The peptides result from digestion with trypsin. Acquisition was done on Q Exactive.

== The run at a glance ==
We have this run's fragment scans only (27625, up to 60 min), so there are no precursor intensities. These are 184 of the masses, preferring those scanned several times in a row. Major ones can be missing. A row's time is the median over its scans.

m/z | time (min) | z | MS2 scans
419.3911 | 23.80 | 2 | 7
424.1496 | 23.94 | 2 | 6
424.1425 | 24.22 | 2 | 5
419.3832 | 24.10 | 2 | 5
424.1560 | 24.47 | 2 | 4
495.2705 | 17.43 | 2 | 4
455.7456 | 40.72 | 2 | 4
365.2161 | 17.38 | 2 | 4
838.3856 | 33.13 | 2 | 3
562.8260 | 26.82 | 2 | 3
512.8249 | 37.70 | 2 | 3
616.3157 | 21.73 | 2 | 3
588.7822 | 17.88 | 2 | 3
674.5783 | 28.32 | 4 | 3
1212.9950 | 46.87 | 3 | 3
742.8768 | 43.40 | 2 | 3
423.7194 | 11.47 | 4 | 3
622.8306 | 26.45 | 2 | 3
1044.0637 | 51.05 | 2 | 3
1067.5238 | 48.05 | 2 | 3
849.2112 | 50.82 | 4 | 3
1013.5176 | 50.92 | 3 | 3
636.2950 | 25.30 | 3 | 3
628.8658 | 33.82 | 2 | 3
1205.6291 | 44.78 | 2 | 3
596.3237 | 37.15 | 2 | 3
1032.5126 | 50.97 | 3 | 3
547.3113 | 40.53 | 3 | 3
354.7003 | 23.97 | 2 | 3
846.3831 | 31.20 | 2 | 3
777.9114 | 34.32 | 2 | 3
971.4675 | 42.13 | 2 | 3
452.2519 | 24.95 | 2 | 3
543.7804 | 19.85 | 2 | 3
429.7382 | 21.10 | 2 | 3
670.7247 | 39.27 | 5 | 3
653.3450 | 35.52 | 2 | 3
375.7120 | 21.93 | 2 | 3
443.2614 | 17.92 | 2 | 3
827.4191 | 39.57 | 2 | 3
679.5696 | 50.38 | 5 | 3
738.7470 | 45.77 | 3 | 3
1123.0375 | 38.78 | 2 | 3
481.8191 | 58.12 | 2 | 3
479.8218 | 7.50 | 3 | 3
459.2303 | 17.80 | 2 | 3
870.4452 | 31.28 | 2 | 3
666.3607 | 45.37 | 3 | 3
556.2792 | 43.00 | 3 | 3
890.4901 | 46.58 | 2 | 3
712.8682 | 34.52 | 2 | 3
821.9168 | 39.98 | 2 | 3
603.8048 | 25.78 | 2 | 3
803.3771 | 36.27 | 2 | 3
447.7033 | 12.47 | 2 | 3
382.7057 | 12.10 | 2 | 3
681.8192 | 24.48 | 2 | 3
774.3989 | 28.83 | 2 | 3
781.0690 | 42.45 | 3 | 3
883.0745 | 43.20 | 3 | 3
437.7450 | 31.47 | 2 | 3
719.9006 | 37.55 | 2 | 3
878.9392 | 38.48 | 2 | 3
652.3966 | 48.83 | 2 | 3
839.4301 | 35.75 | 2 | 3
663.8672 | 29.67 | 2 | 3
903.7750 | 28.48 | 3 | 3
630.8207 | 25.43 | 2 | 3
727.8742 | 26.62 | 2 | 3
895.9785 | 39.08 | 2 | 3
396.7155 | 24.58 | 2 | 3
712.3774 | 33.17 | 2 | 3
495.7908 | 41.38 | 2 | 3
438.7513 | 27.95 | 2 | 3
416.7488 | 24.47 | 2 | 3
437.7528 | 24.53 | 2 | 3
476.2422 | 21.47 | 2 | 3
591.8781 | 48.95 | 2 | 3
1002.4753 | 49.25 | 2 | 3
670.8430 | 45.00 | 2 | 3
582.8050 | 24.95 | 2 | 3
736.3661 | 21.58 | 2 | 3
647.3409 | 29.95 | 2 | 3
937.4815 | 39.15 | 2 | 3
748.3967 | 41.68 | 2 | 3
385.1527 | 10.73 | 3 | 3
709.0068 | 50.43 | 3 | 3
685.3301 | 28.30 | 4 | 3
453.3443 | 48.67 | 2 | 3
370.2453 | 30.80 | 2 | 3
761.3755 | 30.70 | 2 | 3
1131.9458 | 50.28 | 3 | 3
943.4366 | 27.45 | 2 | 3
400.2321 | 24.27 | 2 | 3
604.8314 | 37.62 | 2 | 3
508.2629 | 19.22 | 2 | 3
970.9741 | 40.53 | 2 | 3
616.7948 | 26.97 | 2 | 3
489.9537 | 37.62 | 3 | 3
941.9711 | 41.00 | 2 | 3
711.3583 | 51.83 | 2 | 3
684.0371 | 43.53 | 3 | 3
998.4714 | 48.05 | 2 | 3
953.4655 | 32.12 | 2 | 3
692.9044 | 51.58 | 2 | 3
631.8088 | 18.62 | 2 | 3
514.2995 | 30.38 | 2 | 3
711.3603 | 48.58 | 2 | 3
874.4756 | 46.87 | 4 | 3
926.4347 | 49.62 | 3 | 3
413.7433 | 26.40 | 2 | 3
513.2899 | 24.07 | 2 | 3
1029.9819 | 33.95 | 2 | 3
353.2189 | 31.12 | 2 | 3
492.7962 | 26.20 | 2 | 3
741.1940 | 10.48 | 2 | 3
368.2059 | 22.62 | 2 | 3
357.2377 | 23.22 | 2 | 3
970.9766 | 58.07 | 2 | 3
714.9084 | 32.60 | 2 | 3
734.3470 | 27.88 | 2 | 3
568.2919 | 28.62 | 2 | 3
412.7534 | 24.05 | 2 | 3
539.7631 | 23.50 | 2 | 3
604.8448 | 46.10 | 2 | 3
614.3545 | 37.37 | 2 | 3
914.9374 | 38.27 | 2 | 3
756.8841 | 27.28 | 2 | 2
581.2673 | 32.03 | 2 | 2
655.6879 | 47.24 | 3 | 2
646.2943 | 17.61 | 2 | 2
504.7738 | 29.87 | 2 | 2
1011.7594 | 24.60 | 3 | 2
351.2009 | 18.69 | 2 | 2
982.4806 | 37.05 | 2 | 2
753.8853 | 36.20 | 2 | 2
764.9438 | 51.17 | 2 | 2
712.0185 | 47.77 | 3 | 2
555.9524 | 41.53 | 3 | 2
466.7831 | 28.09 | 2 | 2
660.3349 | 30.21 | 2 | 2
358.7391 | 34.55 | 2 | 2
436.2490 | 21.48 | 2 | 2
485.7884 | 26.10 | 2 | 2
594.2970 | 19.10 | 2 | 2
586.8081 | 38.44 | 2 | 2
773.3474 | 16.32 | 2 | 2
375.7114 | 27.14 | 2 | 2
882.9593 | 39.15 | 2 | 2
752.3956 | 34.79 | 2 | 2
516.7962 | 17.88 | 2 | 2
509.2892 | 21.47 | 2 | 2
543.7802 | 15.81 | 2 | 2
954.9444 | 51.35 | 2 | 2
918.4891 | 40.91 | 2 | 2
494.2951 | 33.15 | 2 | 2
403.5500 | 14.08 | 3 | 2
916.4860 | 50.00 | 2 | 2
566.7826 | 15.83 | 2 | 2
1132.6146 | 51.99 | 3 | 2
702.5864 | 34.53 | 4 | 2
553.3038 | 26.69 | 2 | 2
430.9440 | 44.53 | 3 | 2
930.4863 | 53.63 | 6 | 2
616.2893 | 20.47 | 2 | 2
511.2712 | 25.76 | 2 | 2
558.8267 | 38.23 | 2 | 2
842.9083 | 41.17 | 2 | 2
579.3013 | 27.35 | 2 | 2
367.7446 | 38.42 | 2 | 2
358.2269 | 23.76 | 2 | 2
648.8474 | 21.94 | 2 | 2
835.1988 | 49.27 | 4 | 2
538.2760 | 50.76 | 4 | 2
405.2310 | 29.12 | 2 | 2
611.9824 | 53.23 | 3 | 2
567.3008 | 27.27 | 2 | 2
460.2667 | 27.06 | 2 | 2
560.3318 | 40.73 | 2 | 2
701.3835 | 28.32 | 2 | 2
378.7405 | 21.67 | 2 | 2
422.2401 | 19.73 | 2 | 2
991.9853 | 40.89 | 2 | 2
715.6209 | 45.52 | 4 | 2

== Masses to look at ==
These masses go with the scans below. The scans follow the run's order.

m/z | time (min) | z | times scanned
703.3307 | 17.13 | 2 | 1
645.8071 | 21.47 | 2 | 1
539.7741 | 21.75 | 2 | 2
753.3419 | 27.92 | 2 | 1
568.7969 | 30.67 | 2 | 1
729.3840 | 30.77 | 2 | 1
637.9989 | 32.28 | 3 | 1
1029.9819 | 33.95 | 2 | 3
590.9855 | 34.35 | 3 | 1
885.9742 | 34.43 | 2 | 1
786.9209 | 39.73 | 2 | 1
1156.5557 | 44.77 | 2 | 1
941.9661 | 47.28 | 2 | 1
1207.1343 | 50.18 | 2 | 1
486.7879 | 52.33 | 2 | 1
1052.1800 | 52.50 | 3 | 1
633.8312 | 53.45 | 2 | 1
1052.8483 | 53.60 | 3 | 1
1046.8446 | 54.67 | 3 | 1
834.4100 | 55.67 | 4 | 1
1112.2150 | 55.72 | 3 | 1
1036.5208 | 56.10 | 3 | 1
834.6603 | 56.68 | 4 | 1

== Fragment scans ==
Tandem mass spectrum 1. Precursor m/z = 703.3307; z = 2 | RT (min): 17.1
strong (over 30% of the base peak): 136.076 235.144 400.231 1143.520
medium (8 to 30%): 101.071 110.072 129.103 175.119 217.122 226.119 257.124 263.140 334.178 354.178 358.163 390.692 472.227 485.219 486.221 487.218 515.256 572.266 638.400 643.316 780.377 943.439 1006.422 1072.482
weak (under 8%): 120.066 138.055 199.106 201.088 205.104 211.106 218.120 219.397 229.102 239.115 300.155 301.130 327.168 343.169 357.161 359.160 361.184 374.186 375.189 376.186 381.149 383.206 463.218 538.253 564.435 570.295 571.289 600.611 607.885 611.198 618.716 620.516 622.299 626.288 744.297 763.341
Suggested sequence: YVAEYHQDPQR (0.99)
Annotation:
101.071  Imm-Q
110.072  Imm-H
136.076  Imm-Y
175.119  y_1
201.088  int. AE
226.119  int. PQ
235.144  a_2
263.140  b_2
300.155  int. VAE
301.130  int. YH
334.178  b_3
383.206  y_3-NH3
390.692  y_6++
400.231  y_3
463.218  b_4
472.227  y_7++
515.256  y_4
572.266  y_9++
626.288  b_5
643.316  y_5
763.341  b_6
780.377  y_6
943.439  y_7
1006.422  b_8
1072.482  y_8
1143.520  y_9

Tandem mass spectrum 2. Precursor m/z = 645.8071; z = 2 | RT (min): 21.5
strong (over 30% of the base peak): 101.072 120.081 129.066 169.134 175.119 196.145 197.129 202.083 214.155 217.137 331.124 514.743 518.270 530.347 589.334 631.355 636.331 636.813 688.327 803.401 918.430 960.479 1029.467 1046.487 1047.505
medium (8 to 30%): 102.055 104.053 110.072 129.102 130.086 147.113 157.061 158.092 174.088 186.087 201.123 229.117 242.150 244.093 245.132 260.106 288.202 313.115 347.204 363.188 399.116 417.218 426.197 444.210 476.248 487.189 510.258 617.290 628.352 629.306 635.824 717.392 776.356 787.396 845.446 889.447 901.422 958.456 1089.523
Suggested sequence: NSEALEHFSEK (0.90)
Annotation:
102.055  Imm-E
110.072  Imm-H
120.081  Imm-F
129.102  y_1-H2O
130.086  y_1-NH3
147.113  y_1
174.088  a_2
202.083  b_2
313.115  b_3-H2O
331.124  b_3
363.188  y_3
510.258  y_4
629.306  y_5-H2O
776.356  y_6
889.447  y_7
960.479  y_8
1089.523  y_9

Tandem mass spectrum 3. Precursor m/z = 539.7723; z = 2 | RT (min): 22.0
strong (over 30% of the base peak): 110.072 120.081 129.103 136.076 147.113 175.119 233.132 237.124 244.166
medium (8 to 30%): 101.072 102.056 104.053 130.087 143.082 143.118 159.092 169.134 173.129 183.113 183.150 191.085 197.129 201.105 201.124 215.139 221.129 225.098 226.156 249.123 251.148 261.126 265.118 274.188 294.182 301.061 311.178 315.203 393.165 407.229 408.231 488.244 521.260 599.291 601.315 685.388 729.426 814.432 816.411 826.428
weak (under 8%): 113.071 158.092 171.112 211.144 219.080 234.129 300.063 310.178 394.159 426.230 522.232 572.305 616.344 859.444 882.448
Suggested sequence: TYELEQAPK (0.90)
Annotation:
101.072  Imm-Q
102.056  Imm-E
129.103  y_1-H2O
130.087  y_1-NH3
136.076  Imm-Y
147.113  y_1
226.156  y_2-H2O
237.124  a_2
244.166  y_2
265.118  b_2
315.203  y_3
394.159  b_3
572.305  y_5
685.388  y_6
814.432  y_7

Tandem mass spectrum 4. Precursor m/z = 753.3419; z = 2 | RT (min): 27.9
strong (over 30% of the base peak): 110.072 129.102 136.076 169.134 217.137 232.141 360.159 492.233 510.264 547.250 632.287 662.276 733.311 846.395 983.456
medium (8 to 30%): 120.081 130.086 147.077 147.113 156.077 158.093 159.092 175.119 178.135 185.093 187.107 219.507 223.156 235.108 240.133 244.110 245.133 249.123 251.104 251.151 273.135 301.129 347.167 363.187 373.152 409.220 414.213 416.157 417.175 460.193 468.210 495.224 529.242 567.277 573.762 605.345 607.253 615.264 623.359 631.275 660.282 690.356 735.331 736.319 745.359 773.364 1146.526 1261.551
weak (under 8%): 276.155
Suggested sequence: LMDYHLADAEDGR (0.99)
Annotation:
110.072  Imm-H
136.076  Imm-Y
158.093  y_1-NH3
175.119  y_1
217.137  a_2
223.156  int. HL-CO
232.141  y_2
245.133  b_2
251.151  int. HL
273.135  int. YH-CO
301.129  int. YH
347.167  y_3
360.159  b_3
414.213  int. YHL
416.157  int. DYH
492.233  y_9++
529.242  y_5-H2O
547.250  y_5
573.762  y_10++
631.275  y_11++
632.287  a_5
660.282  b_5
662.276  y_6
733.311  y_7
773.364  b_6
846.395  y_8
983.456  y_9
1146.526  y_10
1261.551  y_11

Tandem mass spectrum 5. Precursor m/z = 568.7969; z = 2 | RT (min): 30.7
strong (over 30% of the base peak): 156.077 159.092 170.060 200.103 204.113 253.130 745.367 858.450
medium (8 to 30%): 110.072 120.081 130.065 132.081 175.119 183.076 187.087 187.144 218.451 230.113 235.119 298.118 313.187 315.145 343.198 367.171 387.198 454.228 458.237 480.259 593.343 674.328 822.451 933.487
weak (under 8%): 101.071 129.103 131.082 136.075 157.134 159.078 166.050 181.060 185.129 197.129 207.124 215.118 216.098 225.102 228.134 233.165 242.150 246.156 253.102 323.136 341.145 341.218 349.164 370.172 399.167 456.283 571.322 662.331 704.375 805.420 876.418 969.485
Suggested sequence: WQTQLINPH (0.99)
Annotation:
101.071  Imm-Q
110.072  Imm-H
156.077  y_1
159.092  Imm-W
235.119  y_2-H2O
253.130  y_2
298.118  b_2-NH3
315.145  b_2
341.218  int. LIN
343.198  int. TQL
349.164  y_3-H2O
367.171  y_3
399.167  b_3-NH3
456.283  int. TQLI
480.259  y_4
593.343  y_5
704.375  y_6-NH3
805.420  y_7-NH3
822.451  y_7
933.487  y_8-NH3

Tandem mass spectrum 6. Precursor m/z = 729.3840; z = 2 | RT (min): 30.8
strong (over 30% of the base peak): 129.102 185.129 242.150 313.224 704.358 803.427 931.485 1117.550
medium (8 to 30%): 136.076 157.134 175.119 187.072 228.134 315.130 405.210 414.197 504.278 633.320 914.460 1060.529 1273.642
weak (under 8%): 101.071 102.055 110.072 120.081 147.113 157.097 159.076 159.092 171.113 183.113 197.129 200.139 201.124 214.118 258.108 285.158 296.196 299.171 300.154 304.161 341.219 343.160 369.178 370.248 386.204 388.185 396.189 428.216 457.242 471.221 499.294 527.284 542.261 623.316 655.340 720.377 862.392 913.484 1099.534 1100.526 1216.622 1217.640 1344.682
Suggested sequence: LAGVGEQVAEVTER (0.99)
Annotation:
101.071  Imm-Q
102.055  Imm-E
129.102  int. GV-CO
157.097  int. GV
157.134  a_2
159.076  int. GE-CO
171.113  int. VA
175.119  y_1
183.113  int. VT-H2O
185.129  b_2
187.072  int. GE
200.139  int. QV-CO
201.124  int. VT
214.118  int. GVG
228.134  int. QV
242.150  b_3
258.108  int. EQ
285.158  int. AGVG
299.171  int. QVA
300.154  int. VAE
304.161  y_2
313.224  a_4
315.130  int. GEQ
341.219  b_4
343.160  int. GVGE
388.185  y_3-NH3
405.210  y_3
414.197  int. VGEQ
428.216  int. EQVA
457.242  y_8-H2O++
504.278  y_4
527.284  b_6
633.320  y_5
655.340  b_7
704.358  y_6
720.377  prec-H2O++
803.427  y_7
914.460  y_8-NH3
931.485  y_8
1060.529  y_9
1099.534  y_10-H2O
1100.526  y_10-NH3
1117.550  y_10
1216.622  y_11
1273.642  y_12
1344.682  y_13

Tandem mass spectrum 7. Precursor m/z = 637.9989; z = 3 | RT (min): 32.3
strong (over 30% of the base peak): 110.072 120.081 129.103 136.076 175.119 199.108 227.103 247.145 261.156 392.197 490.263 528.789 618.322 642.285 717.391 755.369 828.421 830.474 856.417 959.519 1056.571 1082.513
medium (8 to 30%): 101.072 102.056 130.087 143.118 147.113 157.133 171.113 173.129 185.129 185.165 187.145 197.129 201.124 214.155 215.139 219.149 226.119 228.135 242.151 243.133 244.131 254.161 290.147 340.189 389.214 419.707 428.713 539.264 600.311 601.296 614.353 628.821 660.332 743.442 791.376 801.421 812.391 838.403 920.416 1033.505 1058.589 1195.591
Suggested sequence: RPGESDITPEIVQTVDR (0.99)
Annotation:
101.072  Imm-Q
102.056  Imm-E
171.113  int. TP-CO
173.129  int. TV-CO
175.119  y_1
187.145  int. IT-CO
197.129  int. IT-H2O
199.108  int. TP
201.124  int. TV
215.139  int. IT
227.103  int. PE
228.135  int. VQ
243.133  int. EI
254.161  b_2
290.147  y_2
340.189  int. PEI
389.214  y_3
419.707  b_8-H2O++
428.713  b_8++
490.263  y_4
528.789  y_9++
600.311  y_5-H2O
601.296  y_5-NH3
618.322  y_5
642.285  b_6
717.391  y_6
755.369  b_7
828.421  a_8
830.474  y_7
838.403  b_8-H2O
856.417  b_8
959.519  y_8
1056.571  y_9
1082.513  b_10
1195.591  b_11

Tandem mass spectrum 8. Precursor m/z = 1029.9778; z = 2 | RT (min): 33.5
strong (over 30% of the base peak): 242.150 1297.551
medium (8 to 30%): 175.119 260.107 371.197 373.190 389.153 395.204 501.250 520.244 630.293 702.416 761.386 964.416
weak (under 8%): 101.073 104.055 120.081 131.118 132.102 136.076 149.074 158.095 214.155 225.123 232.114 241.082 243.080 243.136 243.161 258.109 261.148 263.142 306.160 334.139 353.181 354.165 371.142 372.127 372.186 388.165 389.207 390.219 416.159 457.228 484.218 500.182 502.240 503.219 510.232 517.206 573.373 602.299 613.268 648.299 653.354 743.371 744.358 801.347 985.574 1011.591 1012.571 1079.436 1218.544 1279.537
Suggested sequence: no peptide assigned

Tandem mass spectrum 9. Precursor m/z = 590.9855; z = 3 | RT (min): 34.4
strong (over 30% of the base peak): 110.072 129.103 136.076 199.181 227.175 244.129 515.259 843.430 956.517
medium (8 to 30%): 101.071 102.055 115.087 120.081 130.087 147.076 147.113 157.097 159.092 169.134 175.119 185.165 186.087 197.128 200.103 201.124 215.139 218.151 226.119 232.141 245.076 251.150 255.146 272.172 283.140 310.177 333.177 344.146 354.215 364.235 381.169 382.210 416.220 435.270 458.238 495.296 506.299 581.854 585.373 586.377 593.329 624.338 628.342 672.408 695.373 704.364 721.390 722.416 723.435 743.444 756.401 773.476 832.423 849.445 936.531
Suggested sequence: GVPQGVIEAAQQSPVYK (0.99)
Annotation:
101.071  Imm-Q
102.055  Imm-E
129.103  a_2
130.087  y_1-NH3
136.076  Imm-Y
147.076  y_2-NH3++
147.113  y_1
157.097  b_2
283.140  int. PQG
310.177  y_2
354.215  a_4
382.210  b_4
416.220  y_7-H2O++
495.296  int. PQGVI
506.299  y_4
593.329  y_5
624.338  int. PQGVIE
695.373  y_13++
704.364  y_6-NH3
721.390  y_6
832.423  y_7-NH3
849.445  y_7

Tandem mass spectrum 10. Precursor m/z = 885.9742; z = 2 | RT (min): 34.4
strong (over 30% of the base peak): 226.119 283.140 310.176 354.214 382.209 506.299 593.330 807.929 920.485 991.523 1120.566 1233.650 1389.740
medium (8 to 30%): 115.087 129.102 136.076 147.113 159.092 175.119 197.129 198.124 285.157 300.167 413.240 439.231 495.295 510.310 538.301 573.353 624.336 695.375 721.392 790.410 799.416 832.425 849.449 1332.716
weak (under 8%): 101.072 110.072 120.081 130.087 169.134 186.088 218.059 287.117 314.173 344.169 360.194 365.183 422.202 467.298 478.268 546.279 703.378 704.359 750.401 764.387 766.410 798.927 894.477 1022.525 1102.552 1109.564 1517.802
The same neutral mass as scan 9, in a different charge state and at about the same time. Recurring here: scan 9's b_4, y_1, y_2, y_4, y_5, y_6, y_7 and y_13++.
Suggested sequence: GVPQGVIEAAQQSPVYK (0.99)
Annotation:
101.072  Imm-Q
129.102  a_2
130.087  y_1-NH3
136.076  Imm-Y
147.113  y_1
169.134  int. VP-CO
186.088  int. QG
197.129  int. VP
198.124  int. PQ-CO
226.119  int. PQ
283.140  int. PQG
285.157  int. QGV
310.176  y_2
314.173  int. IEA
354.214  a_4
360.194  int. PVY
365.183  b_4-NH3
382.209  b_4
413.240  int. VIEA
422.202  b_5-NH3
439.231  b_5
495.295  int. PQGVI
506.299  y_4
538.301  b_6
593.330  y_5
624.336  int. PQGVIE
695.375  y_13++
703.378  y_6-H2O
704.359  y_6-NH3
721.392  y_6
750.401  y_14-H2O++
798.927  y_15-H2O++
799.416  y_15-NH3++
807.929  y_15++
832.425  y_7-NH3
849.449  y_7
920.485  y_8
991.523  y_9
1102.552  y_10-H2O
1120.566  y_10
1233.650  y_11
1332.716  y_12
1389.740  y_13
1517.802  y_14

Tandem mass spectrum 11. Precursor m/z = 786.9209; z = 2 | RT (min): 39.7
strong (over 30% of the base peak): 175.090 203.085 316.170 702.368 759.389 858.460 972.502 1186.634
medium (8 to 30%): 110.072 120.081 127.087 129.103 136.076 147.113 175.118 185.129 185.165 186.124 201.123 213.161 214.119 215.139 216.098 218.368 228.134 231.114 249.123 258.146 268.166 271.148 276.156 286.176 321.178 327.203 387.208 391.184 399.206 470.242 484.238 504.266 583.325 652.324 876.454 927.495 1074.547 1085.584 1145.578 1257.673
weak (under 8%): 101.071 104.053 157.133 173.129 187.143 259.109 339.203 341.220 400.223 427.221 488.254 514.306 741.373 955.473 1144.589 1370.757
Suggested sequence: AMLATLNVGPTLDEK (0.99)
Annotation:
104.053  Imm-M
129.103  y_1-H2O
147.113  y_1
157.133  int. LA-CO
175.090  a_2
185.129  int. LA
186.124  int. NV-CO
187.143  int. TL-CO
203.085  b_2
214.119  int. NV
215.139  int. TL
228.134  int. LN
258.146  y_2-H2O
268.166  int. LAT-H2O
276.156  y_2
286.176  int. LAT
316.170  b_3
327.203  int. LNV
387.208  b_4
391.184  y_3
400.223  int. ATLN
427.221  int. PTLD
470.242  b_5-H2O
488.254  b_5
504.266  y_4
583.325  b_6-H2O
702.368  y_6
741.373  y_7-H2O
759.389  y_7
858.460  y_8
955.473  y_9-NH3
972.502  y_9
1085.584  y_10
1186.634  y_11
1257.673  y_12
1370.757  y_13

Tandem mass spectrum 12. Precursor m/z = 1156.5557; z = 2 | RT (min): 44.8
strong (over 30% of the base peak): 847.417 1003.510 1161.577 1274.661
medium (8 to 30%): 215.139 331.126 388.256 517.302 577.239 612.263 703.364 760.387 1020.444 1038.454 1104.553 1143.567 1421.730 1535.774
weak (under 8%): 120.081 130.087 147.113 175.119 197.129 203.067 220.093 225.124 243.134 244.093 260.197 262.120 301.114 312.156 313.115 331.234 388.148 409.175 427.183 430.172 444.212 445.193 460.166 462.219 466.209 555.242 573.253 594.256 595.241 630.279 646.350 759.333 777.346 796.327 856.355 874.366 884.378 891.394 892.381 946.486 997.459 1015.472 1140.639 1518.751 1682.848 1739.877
Suggested sequence: ELSDQGFNFIGTGVSGGEEGALK (0.99)
Annotation:
120.081  Imm-F
130.087  y_1-NH3
147.113  y_1
203.067  int. SD
215.139  a_2
225.124  b_2-H2O
243.134  b_2
244.093  int. DQ
260.197  y_2
262.120  int. FN
301.114  int. DQG
312.156  b_3-H2O
313.115  int. SDQ-H2O
331.126  int. SDQ
331.234  y_3
388.148  int. SDQG
388.256  y_4
427.183  b_4-H2O
444.212  int. LSDQ
445.193  b_4
466.209  int. GFNF
517.302  y_5
555.242  b_5-H2O
573.253  b_5
612.263  b_6-H2O
630.279  b_6
646.350  y_6
703.364  y_7
759.333  b_7-H2O
760.387  y_8
777.346  b_7
847.417  y_9
874.366  b_8-NH3
891.394  b_8
946.486  y_10
1003.510  y_11
1020.444  b_9-H2O
1038.454  b_9
1104.553  y_12
1143.567  y_13-H2O
1161.577  y_13
1274.661  y_14
1421.730  y_15
1518.751  y_16-NH3
1535.774  y_16
1682.848  y_17
1739.877  y_18

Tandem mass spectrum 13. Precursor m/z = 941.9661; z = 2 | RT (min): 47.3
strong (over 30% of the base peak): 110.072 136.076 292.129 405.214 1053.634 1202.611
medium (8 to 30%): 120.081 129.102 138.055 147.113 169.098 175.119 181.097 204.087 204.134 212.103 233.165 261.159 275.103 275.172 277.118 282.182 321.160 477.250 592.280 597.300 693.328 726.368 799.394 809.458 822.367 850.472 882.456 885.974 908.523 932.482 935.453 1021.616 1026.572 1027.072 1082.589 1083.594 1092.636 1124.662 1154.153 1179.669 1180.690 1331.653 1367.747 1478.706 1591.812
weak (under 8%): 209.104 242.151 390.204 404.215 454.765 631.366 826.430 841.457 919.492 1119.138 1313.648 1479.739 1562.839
Suggested sequence: YQLFEPGLLETDGVC[Propionamide]K (0.99)
Annotation:
120.081  Imm-F
129.102  y_1-H2O
136.076  Imm-Y
147.113  y_1
233.165  int. LF-CO
242.151  int. QL
261.159  int. LF
275.103  b_2-NH3
277.118  int. FE
292.129  b_2
321.160  y_2
390.204  int. LFE
405.214  b_3
477.250  y_4
592.280  y_5
693.328  y_6
822.367  y_7
935.453  y_8
1202.611  y_11
1313.648  y_12-H2O
1331.653  y_12
1591.812  y_14
Another precursor seems to contribute: RPEVDLVVIASPNATHAPLALAALEAGK (3+), giving y_2 204.134, y_3 275.172, y_4 404.215, b_5 597.300, b_7 809.458, b_8 908.523, y_11 1053.634, b_10 1092.636, y_12 1124.662, b_11 1179.669

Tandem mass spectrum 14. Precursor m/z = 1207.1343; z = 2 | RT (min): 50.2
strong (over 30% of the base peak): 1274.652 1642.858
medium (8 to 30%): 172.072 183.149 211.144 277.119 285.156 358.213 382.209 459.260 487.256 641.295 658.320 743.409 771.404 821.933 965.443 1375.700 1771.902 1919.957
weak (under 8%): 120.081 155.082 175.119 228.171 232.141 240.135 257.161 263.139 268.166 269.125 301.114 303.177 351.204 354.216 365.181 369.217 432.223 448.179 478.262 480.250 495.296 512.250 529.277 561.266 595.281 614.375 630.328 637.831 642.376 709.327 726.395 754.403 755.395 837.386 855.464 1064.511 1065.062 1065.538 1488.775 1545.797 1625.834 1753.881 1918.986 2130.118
Suggested sequence: GNIPIFEPGLTPLVQQNYEAGR (0.99)
Annotation:
120.081  Imm-F
155.082  int. PG
172.072  b_2
175.119  y_1
183.149  int. IP-CO
211.144  int. IP
232.141  y_2
257.161  a_3
268.166  int. PGL
277.119  int. FE
285.156  b_3
303.177  y_3
354.216  a_4
358.213  int. PIF
365.181  b_4-NH3
369.217  int. PGLT
382.209  b_4
432.223  y_4
478.262  b_5-NH3
487.256  int. PIFE
495.296  b_5
595.281  y_5
637.831  y_11++
709.327  y_6
743.409  a_7
771.404  b_7
821.933  y_15++
837.386  y_7
965.443  y_8
1064.511  y_9
1065.062  y_19++
1274.652  y_11
1375.700  y_12
1488.775  y_13
1545.797  y_14
1625.834  y_15-NH3
1642.858  y_15
1753.881  y_16-H2O
1771.902  y_16
1918.986  y_17

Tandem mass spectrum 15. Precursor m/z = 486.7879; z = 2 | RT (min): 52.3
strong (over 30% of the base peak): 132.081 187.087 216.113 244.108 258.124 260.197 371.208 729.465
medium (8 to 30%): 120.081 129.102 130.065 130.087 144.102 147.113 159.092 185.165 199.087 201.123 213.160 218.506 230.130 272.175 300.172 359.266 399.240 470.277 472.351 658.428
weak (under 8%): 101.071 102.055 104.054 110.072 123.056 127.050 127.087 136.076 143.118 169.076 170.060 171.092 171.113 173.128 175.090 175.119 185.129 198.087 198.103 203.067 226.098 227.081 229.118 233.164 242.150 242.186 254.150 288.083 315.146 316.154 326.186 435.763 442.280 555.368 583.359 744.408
Suggested sequence: GWAWLVLK (0.99)
Annotation:
129.102  y_1-H2O
130.087  y_1-NH3
147.113  y_1
159.092  Imm-W
216.113  a_2
226.098  b_2-H2O
242.186  y_2-H2O
244.108  b_2
260.197  y_2
315.146  b_3
359.266  y_3
371.208  int. AWL
399.240  int. WLV
470.277  int. AWLV
472.351  y_4
658.428  y_5
729.465  y_6

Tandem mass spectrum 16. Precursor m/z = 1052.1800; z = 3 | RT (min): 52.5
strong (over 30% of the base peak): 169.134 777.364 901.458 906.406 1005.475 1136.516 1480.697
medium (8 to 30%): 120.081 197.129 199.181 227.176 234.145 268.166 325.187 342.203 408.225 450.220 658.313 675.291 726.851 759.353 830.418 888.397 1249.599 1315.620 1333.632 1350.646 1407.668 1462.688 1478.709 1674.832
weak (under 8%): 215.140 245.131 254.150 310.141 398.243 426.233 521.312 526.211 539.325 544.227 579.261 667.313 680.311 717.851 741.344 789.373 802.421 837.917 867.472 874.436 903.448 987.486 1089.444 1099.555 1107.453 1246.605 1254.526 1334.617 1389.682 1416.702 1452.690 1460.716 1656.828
Suggested sequence: LIDFGFHAPTM[Oxidation]SFPVAGTLMVEPTESESK (0.99)
Annotation:
120.081  Imm-F
169.134  int. PV-CO
197.129  int. PV
199.181  a_2
215.140  int. TL
227.176  b_2
234.145  y_2
245.131  int. FP
268.166  int. PVA
325.187  int. PVAG
342.203  b_3
426.233  int. PVAGT
450.220  y_4
544.227  int. PTESE
579.261  y_5
658.313  b_12-H2O++
667.313  b_12++
680.311  y_6
759.353  y_7-H2O
777.364  y_7
789.373  b_14++
802.421  a_7
830.418  b_7
837.917  y_16++
874.436  b_16++
888.397  y_8-H2O
901.458  b_8
906.406  y_8
1005.475  y_9
1099.555  b_10
1136.516  y_10
1246.605  b_11
1249.599  y_11
1315.620  b_12-H2O
1333.632  b_12
1350.646  y_12
1407.668  y_13
1416.702  b_13-CH4SO
1462.688  b_13-H2O
1478.709  y_14
1480.697  b_13
1656.828  y_16-H2O
1674.832  y_16

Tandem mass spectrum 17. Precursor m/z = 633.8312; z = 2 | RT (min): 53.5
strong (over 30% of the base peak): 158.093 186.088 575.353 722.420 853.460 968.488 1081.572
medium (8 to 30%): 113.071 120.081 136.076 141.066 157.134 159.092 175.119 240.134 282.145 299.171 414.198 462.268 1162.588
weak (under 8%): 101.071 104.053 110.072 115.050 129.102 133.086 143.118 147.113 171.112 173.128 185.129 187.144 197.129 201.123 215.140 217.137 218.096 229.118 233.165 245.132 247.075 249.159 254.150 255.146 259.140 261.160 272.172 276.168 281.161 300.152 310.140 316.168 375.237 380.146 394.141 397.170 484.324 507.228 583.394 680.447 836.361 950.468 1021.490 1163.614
Suggested sequence: NALDMFLSVTR (0.99)
Annotation:
104.053  Imm-M
120.081  Imm-F
157.134  int. AL-CO
158.093  a_2
173.128  int. LS-CO
175.119  y_1
185.129  int. AL
186.088  b_2
201.123  int. LS
229.118  int. LD
233.165  int. FL-CO
247.075  int. DM
259.140  y_2-NH3
261.160  int. FL
276.168  y_2
281.161  b_3-H2O
282.145  b_3-NH3
299.171  b_3
375.237  y_3
394.141  int. DMF
397.170  b_4-NH3
414.198  b_4
462.268  y_4
507.228  int. LDMF
575.353  y_5
722.420  y_6
853.460  y_7
968.488  y_8
1081.572  y_9

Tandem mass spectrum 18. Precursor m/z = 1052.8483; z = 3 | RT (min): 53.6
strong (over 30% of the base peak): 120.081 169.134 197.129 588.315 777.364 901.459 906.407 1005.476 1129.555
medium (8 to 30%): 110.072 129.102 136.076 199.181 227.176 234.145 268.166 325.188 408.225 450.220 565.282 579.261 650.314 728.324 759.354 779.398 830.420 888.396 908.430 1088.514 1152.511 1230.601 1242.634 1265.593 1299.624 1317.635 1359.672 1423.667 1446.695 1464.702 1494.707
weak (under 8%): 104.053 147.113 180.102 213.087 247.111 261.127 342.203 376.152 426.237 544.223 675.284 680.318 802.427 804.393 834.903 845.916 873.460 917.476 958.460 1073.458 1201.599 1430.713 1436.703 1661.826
Suggested sequence: LIDFGFHAPTMSFPVAGTLM[Oxidation]VEPTESESK at M+2 (0.98)
Annotation:
104.053  Imm-M
110.072  Imm-H
120.081  Imm-F
129.102  y_1-H2O
147.113  y_1
169.134  int. PV-CO
197.129  int. PV
199.181  a_2
227.176  b_2
234.145  y_2
247.111  int. M[Oxidation]V
261.127  int. LM[Oxidation]
268.166  int. PVA
325.188  int. PVAG
342.203  b_3
376.152  int. M[Oxidation]VE
426.237  int. PVAGT
450.220  y_4
544.223  int. PTESE
579.261  y_5
650.314  b_12-H2O++
680.318  y_6
759.354  y_7-H2O
777.364  y_7
802.427  a_7
830.420  b_7
845.916  y_16++
873.460  a_8
888.396  y_8-H2O
901.459  b_8
906.407  y_8
1005.476  y_9
1088.514  y_10-CH4SO
1152.511  y_10
1201.599  y_11-CH4SO
1230.601  b_11
1265.593  y_11
1299.624  b_12-H2O
1317.635  b_12
1359.672  y_13-CH4SO
1423.667  y_13
1430.713  y_14-CH4SO
1436.703  a_13
1446.695  b_13-H2O
1464.702  b_13
1494.707  y_14

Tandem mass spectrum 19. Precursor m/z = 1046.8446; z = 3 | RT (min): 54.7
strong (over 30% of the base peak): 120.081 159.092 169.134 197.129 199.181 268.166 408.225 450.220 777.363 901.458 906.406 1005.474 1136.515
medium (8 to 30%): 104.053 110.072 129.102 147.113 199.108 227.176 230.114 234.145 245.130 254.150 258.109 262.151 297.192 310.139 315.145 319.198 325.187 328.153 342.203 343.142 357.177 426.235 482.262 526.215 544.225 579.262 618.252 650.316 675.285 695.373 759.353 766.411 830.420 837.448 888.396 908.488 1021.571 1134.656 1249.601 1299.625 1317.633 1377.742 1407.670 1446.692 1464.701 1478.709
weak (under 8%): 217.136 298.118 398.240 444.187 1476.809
Against scan 16, this peptide measures about 16.01 Da lighter. Shared peaks include scan 16's y_5, y_7, y_8, y_9, y_10, y_11, y_13 and y_14. Moved by the same mass: scan 16's b_12 to 1317.633, b_13 to 1464.701.
Suggested sequence: LIDFGFHAPTMSFPVAGTLMVEPTESESK (0.99)
Annotation:
104.053  Imm-M
110.072  Imm-H
120.081  Imm-F
129.102  y_1-H2O
147.113  y_1
169.134  int. PV-CO
197.129  int. PV
199.108  int. PT
199.181  a_2
227.176  b_2
230.114  int. AGT
234.145  y_2
245.130  int. FP
268.166  int. PVA
310.139  int. EPT-H2O
325.187  int. PVAG
328.153  int. EPT
342.203  b_3
426.235  int. PVAGT
450.220  y_4
544.225  int. PTESE
579.262  y_5
650.316  b_12-H2O++
759.353  y_7-H2O
777.363  y_7
830.420  b_7
888.396  y_8-H2O
901.458  b_8
906.406  y_8
1005.474  y_9
1136.515  y_10
1249.601  y_11
1299.625  b_12-H2O
1317.633  b_12
1407.670  y_13
1446.692  b_13-H2O
1464.701  b_13
1478.709  y_14
Another precursor seems to contribute: SSWQEVNELIAAANVYTAK (2+), giving y_3 319.198, y_4 482.262, b_5 618.252, y_6 695.373, y_7 766.411, y_8 837.448, y_9 908.488, y_10 1021.571, y_11 1134.656, y_13 1377.742, y_14 1476.809

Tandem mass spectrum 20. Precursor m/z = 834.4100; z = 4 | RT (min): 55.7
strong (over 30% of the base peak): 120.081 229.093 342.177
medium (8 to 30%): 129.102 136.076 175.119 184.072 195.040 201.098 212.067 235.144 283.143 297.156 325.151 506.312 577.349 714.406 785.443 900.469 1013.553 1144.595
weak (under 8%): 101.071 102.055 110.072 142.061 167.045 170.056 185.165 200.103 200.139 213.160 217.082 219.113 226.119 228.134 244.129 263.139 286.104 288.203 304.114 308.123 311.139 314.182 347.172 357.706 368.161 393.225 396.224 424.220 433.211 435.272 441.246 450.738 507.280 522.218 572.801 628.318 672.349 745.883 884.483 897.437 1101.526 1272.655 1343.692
Suggested sequence: NNIVYFGLDKYDVSSEFAQMLDAHAAFLR (0.99)
Annotation:
101.071  Imm-Q
102.055  Imm-E
110.072  Imm-H
120.081  Imm-F
136.076  Imm-Y
175.119  y_1
185.165  int. IV-CO
200.103  int. AQ
200.139  int. NI-CO
201.098  a_2
212.067  b_2-NH3
213.160  int. IV
217.082  int. SE
219.113  int. FA
228.134  int. NI
229.093  b_2
235.144  int. VY-CO
244.129  int. DK
263.139  int. VY
283.143  int. YF-CO
286.104  int. SSE-H2O
288.203  y_2
304.114  int. SSE
311.139  int. YF
314.182  a_3
325.151  b_3-NH3
342.177  b_3
347.172  int. FAQ
357.706  y_6++
368.161  int. YFG
393.225  y_7++
424.220  b_4-NH3
433.211  int. FGLD
435.272  y_3
441.246  b_4
450.738  y_8++
506.312  y_4
507.280  y_9++
522.218  int. DKYD
572.801  y_10++
577.349  y_5
628.318  y_11-NH3++
672.349  y_12++
714.406  y_6
745.883  y_13++
785.443  y_7
897.437  y_16++
900.469  y_8
1013.553  y_9
1144.595  y_10
1272.655  y_11
1343.692  y_12

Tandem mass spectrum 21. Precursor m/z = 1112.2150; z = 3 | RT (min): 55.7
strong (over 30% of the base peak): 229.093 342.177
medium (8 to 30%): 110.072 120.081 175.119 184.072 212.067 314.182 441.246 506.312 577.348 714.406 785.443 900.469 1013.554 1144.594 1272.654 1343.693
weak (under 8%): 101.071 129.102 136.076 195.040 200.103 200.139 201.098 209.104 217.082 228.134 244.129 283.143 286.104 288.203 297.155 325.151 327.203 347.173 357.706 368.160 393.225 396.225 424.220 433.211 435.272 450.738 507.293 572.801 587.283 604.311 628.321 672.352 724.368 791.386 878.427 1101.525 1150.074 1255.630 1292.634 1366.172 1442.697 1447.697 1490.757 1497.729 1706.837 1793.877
The same neutral mass as scan 20, at another charge and at about the same time. The peaks in common include scan 20's y_8, y_8++, y_9, y_10, y_10++, y_11, y_12 and y_12++.
Suggested sequence: NNIVYFGLDKYDVSSEFAQMLDAHAAFLR (0.99)
Annotation:
101.071  Imm-Q
110.072  Imm-H
120.081  Imm-F
136.076  Imm-Y
175.119  y_1
200.103  int. AQ
200.139  int. NI-CO
201.098  a_2
209.104  int. AH
212.067  b_2-NH3
217.082  int. SE
228.134  int. NI
229.093  b_2
244.129  int. DK
288.203  y_2
314.182  a_3
325.151  b_3-NH3
327.203  int. NIV
342.177  b_3
347.173  int. FAQ
357.706  y_6++
368.160  int. YFG
393.225  y_7++
424.220  b_4-NH3
433.211  int. FGLD
435.272  y_3
441.246  b_4
450.738  y_8++
506.312  y_4
572.801  y_10++
577.348  y_5
587.283  b_5-NH3
604.311  b_5
628.321  y_11-NH3++
672.352  y_12++
714.406  y_6
785.443  y_7
900.469  y_8
1013.554  y_9
1144.594  y_10
1150.074  y_20++
1255.630  y_11-NH3
1272.654  y_11
1292.634  y_23++
1343.693  y_12
1366.172  y_24++
1442.697  b_12
1447.697  y_25++
1490.757  y_13
1706.837  y_15
1793.877  y_16

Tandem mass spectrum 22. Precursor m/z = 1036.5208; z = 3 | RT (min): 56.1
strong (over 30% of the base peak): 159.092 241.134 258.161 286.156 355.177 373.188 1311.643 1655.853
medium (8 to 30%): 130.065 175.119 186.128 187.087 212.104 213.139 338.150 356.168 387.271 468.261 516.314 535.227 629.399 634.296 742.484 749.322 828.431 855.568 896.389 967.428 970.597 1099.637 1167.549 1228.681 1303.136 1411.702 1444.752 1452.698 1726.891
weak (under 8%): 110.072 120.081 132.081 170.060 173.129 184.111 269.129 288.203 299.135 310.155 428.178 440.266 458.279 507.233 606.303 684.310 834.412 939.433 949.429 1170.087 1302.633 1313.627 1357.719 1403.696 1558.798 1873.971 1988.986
Suggested sequence: WVSLPGEGGHVDFAPNSEEEDIILEVLR (0.99)
Annotation:
110.072  Imm-H
120.081  Imm-F
159.092  Imm-W
175.119  y_1
184.111  int. PN-CO
212.104  int. PN
258.161  a_2
286.156  b_2
288.203  y_2
299.135  int. PNS
355.177  b_3-H2O
373.188  b_3
387.271  y_3
428.178  int. PNSE
468.261  b_4-H2O
516.314  y_4
535.227  int. PGEGGH
629.399  y_5
742.484  y_6
828.431  y_14++
855.568  y_7
970.597  y_8
1099.637  y_9
1170.087  y_21++
1228.681  y_10
1302.633  y_24-H2O++
1303.136  y_24-NH3++
1311.643  y_24++
1357.719  y_11
1411.702  y_26++
1444.752  y_12
1452.698  b_14
1558.798  y_13
1655.853  y_14
1726.891  y_15
1873.971  y_16
1988.986  y_17

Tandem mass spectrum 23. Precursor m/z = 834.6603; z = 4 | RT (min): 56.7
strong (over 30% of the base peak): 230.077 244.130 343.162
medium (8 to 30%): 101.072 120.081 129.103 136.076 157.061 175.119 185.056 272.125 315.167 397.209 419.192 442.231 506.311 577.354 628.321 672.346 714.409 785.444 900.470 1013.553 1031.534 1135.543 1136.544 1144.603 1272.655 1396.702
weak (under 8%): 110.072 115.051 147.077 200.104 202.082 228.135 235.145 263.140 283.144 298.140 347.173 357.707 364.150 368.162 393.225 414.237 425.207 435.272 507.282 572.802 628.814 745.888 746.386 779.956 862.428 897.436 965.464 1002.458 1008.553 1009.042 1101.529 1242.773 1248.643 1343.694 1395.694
Compared with scan 21, the neutral mass is about 0.99 Da heavier. The peaks in common include scan 21's y_7++, y_8, y_9, y_10, y_10++, y_11, y_12 and y_12++. Shifted by that mass: scan 21's b_2 to 230.077, b_3 to 343.162, b_4 to 442.231.
Suggested sequence: NN[Deamidated]IVYFGLDKYDVSSEFAQMLDAHAAFLR (0.60) / N[Deamidated]NIVYFGLDKYDVSSEFAQMLDAHAAFLR (0.35)
Positional isomers that this scan does not fully resolve.
Annotation (best match):
101.072  Imm-Q
110.072  Imm-H
120.081  Imm-F
136.076  Imm-Y
175.119  y_1
200.104  int. AQ
202.082  a_2
230.077  b_2
235.145  int. VY-CO
244.130  int. DK
263.140  int. VY
315.167  a_3
343.162  b_3
347.173  int. FAQ
357.707  y_6++
364.150  int. SEF
368.162  int. YFG
393.225  y_7++
414.237  a_4
425.207  b_4-NH3
435.272  y_3
442.231  b_4
506.311  y_4
507.282  y_9++
572.802  y_10++
628.321  y_11-NH3++
672.346  y_12++
714.409  y_6
745.888  y_13++
746.386  y_13++ M+1
785.444  y_7
897.436  y_16++
900.470  y_8
965.464  y_25+++
1013.553  y_9
1144.603  y_10
1272.655  y_11
1343.694  y_12

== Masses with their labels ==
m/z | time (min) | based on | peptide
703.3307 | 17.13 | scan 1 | YVAEYHQDPQR
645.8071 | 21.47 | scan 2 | NSEALEHFSEK
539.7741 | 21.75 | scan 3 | TYELEQAPK
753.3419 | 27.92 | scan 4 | LMDYHLADAEDGR
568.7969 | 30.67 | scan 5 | WQTQLINPH
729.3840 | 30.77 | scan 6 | LAGVGEQVAEVTER
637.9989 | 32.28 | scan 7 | RPGESDITPEIVQTVDR
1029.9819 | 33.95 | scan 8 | unlabelled
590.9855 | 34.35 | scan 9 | GVPQGVIEAAQQSPVYK
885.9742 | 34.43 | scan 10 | GVPQGVIEAAQQSPVYK
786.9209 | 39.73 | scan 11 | AMLATLNVGPTLDEK
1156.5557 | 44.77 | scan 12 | ELSDQGFNFIGTGVSGGEEGALK
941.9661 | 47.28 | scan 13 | YQLFEPGLLETDGVC[Propionamide]K
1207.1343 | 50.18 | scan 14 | GNIPIFEPGLTPLVQQNYEAGR
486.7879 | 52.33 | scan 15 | GWAWLVLK
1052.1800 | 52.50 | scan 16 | LIDFGFHAPTM[Oxidation]SFPVAGTLMVEPTESESK
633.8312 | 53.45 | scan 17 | NALDMFLSVTR
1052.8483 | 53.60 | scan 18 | LIDFGFHAPTMSFPVAGTLM[Oxidation]VEPTESESK at M+2
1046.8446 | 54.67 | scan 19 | LIDFGFHAPTMSFPVAGTLMVEPTESESK
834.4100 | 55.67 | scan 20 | NNIVYFGLDKYDVSSEFAQMLDAHAAFLR
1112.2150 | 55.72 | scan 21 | NNIVYFGLDKYDVSSEFAQMLDAHAAFLR
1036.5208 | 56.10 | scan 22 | WVSLPGEGGHVDFAPNSEEEDIILEVLR
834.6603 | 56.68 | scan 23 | NN[Deamidated]IVYFGLDKYDVSSEFAQMLDAHAAFLR (site uncertain)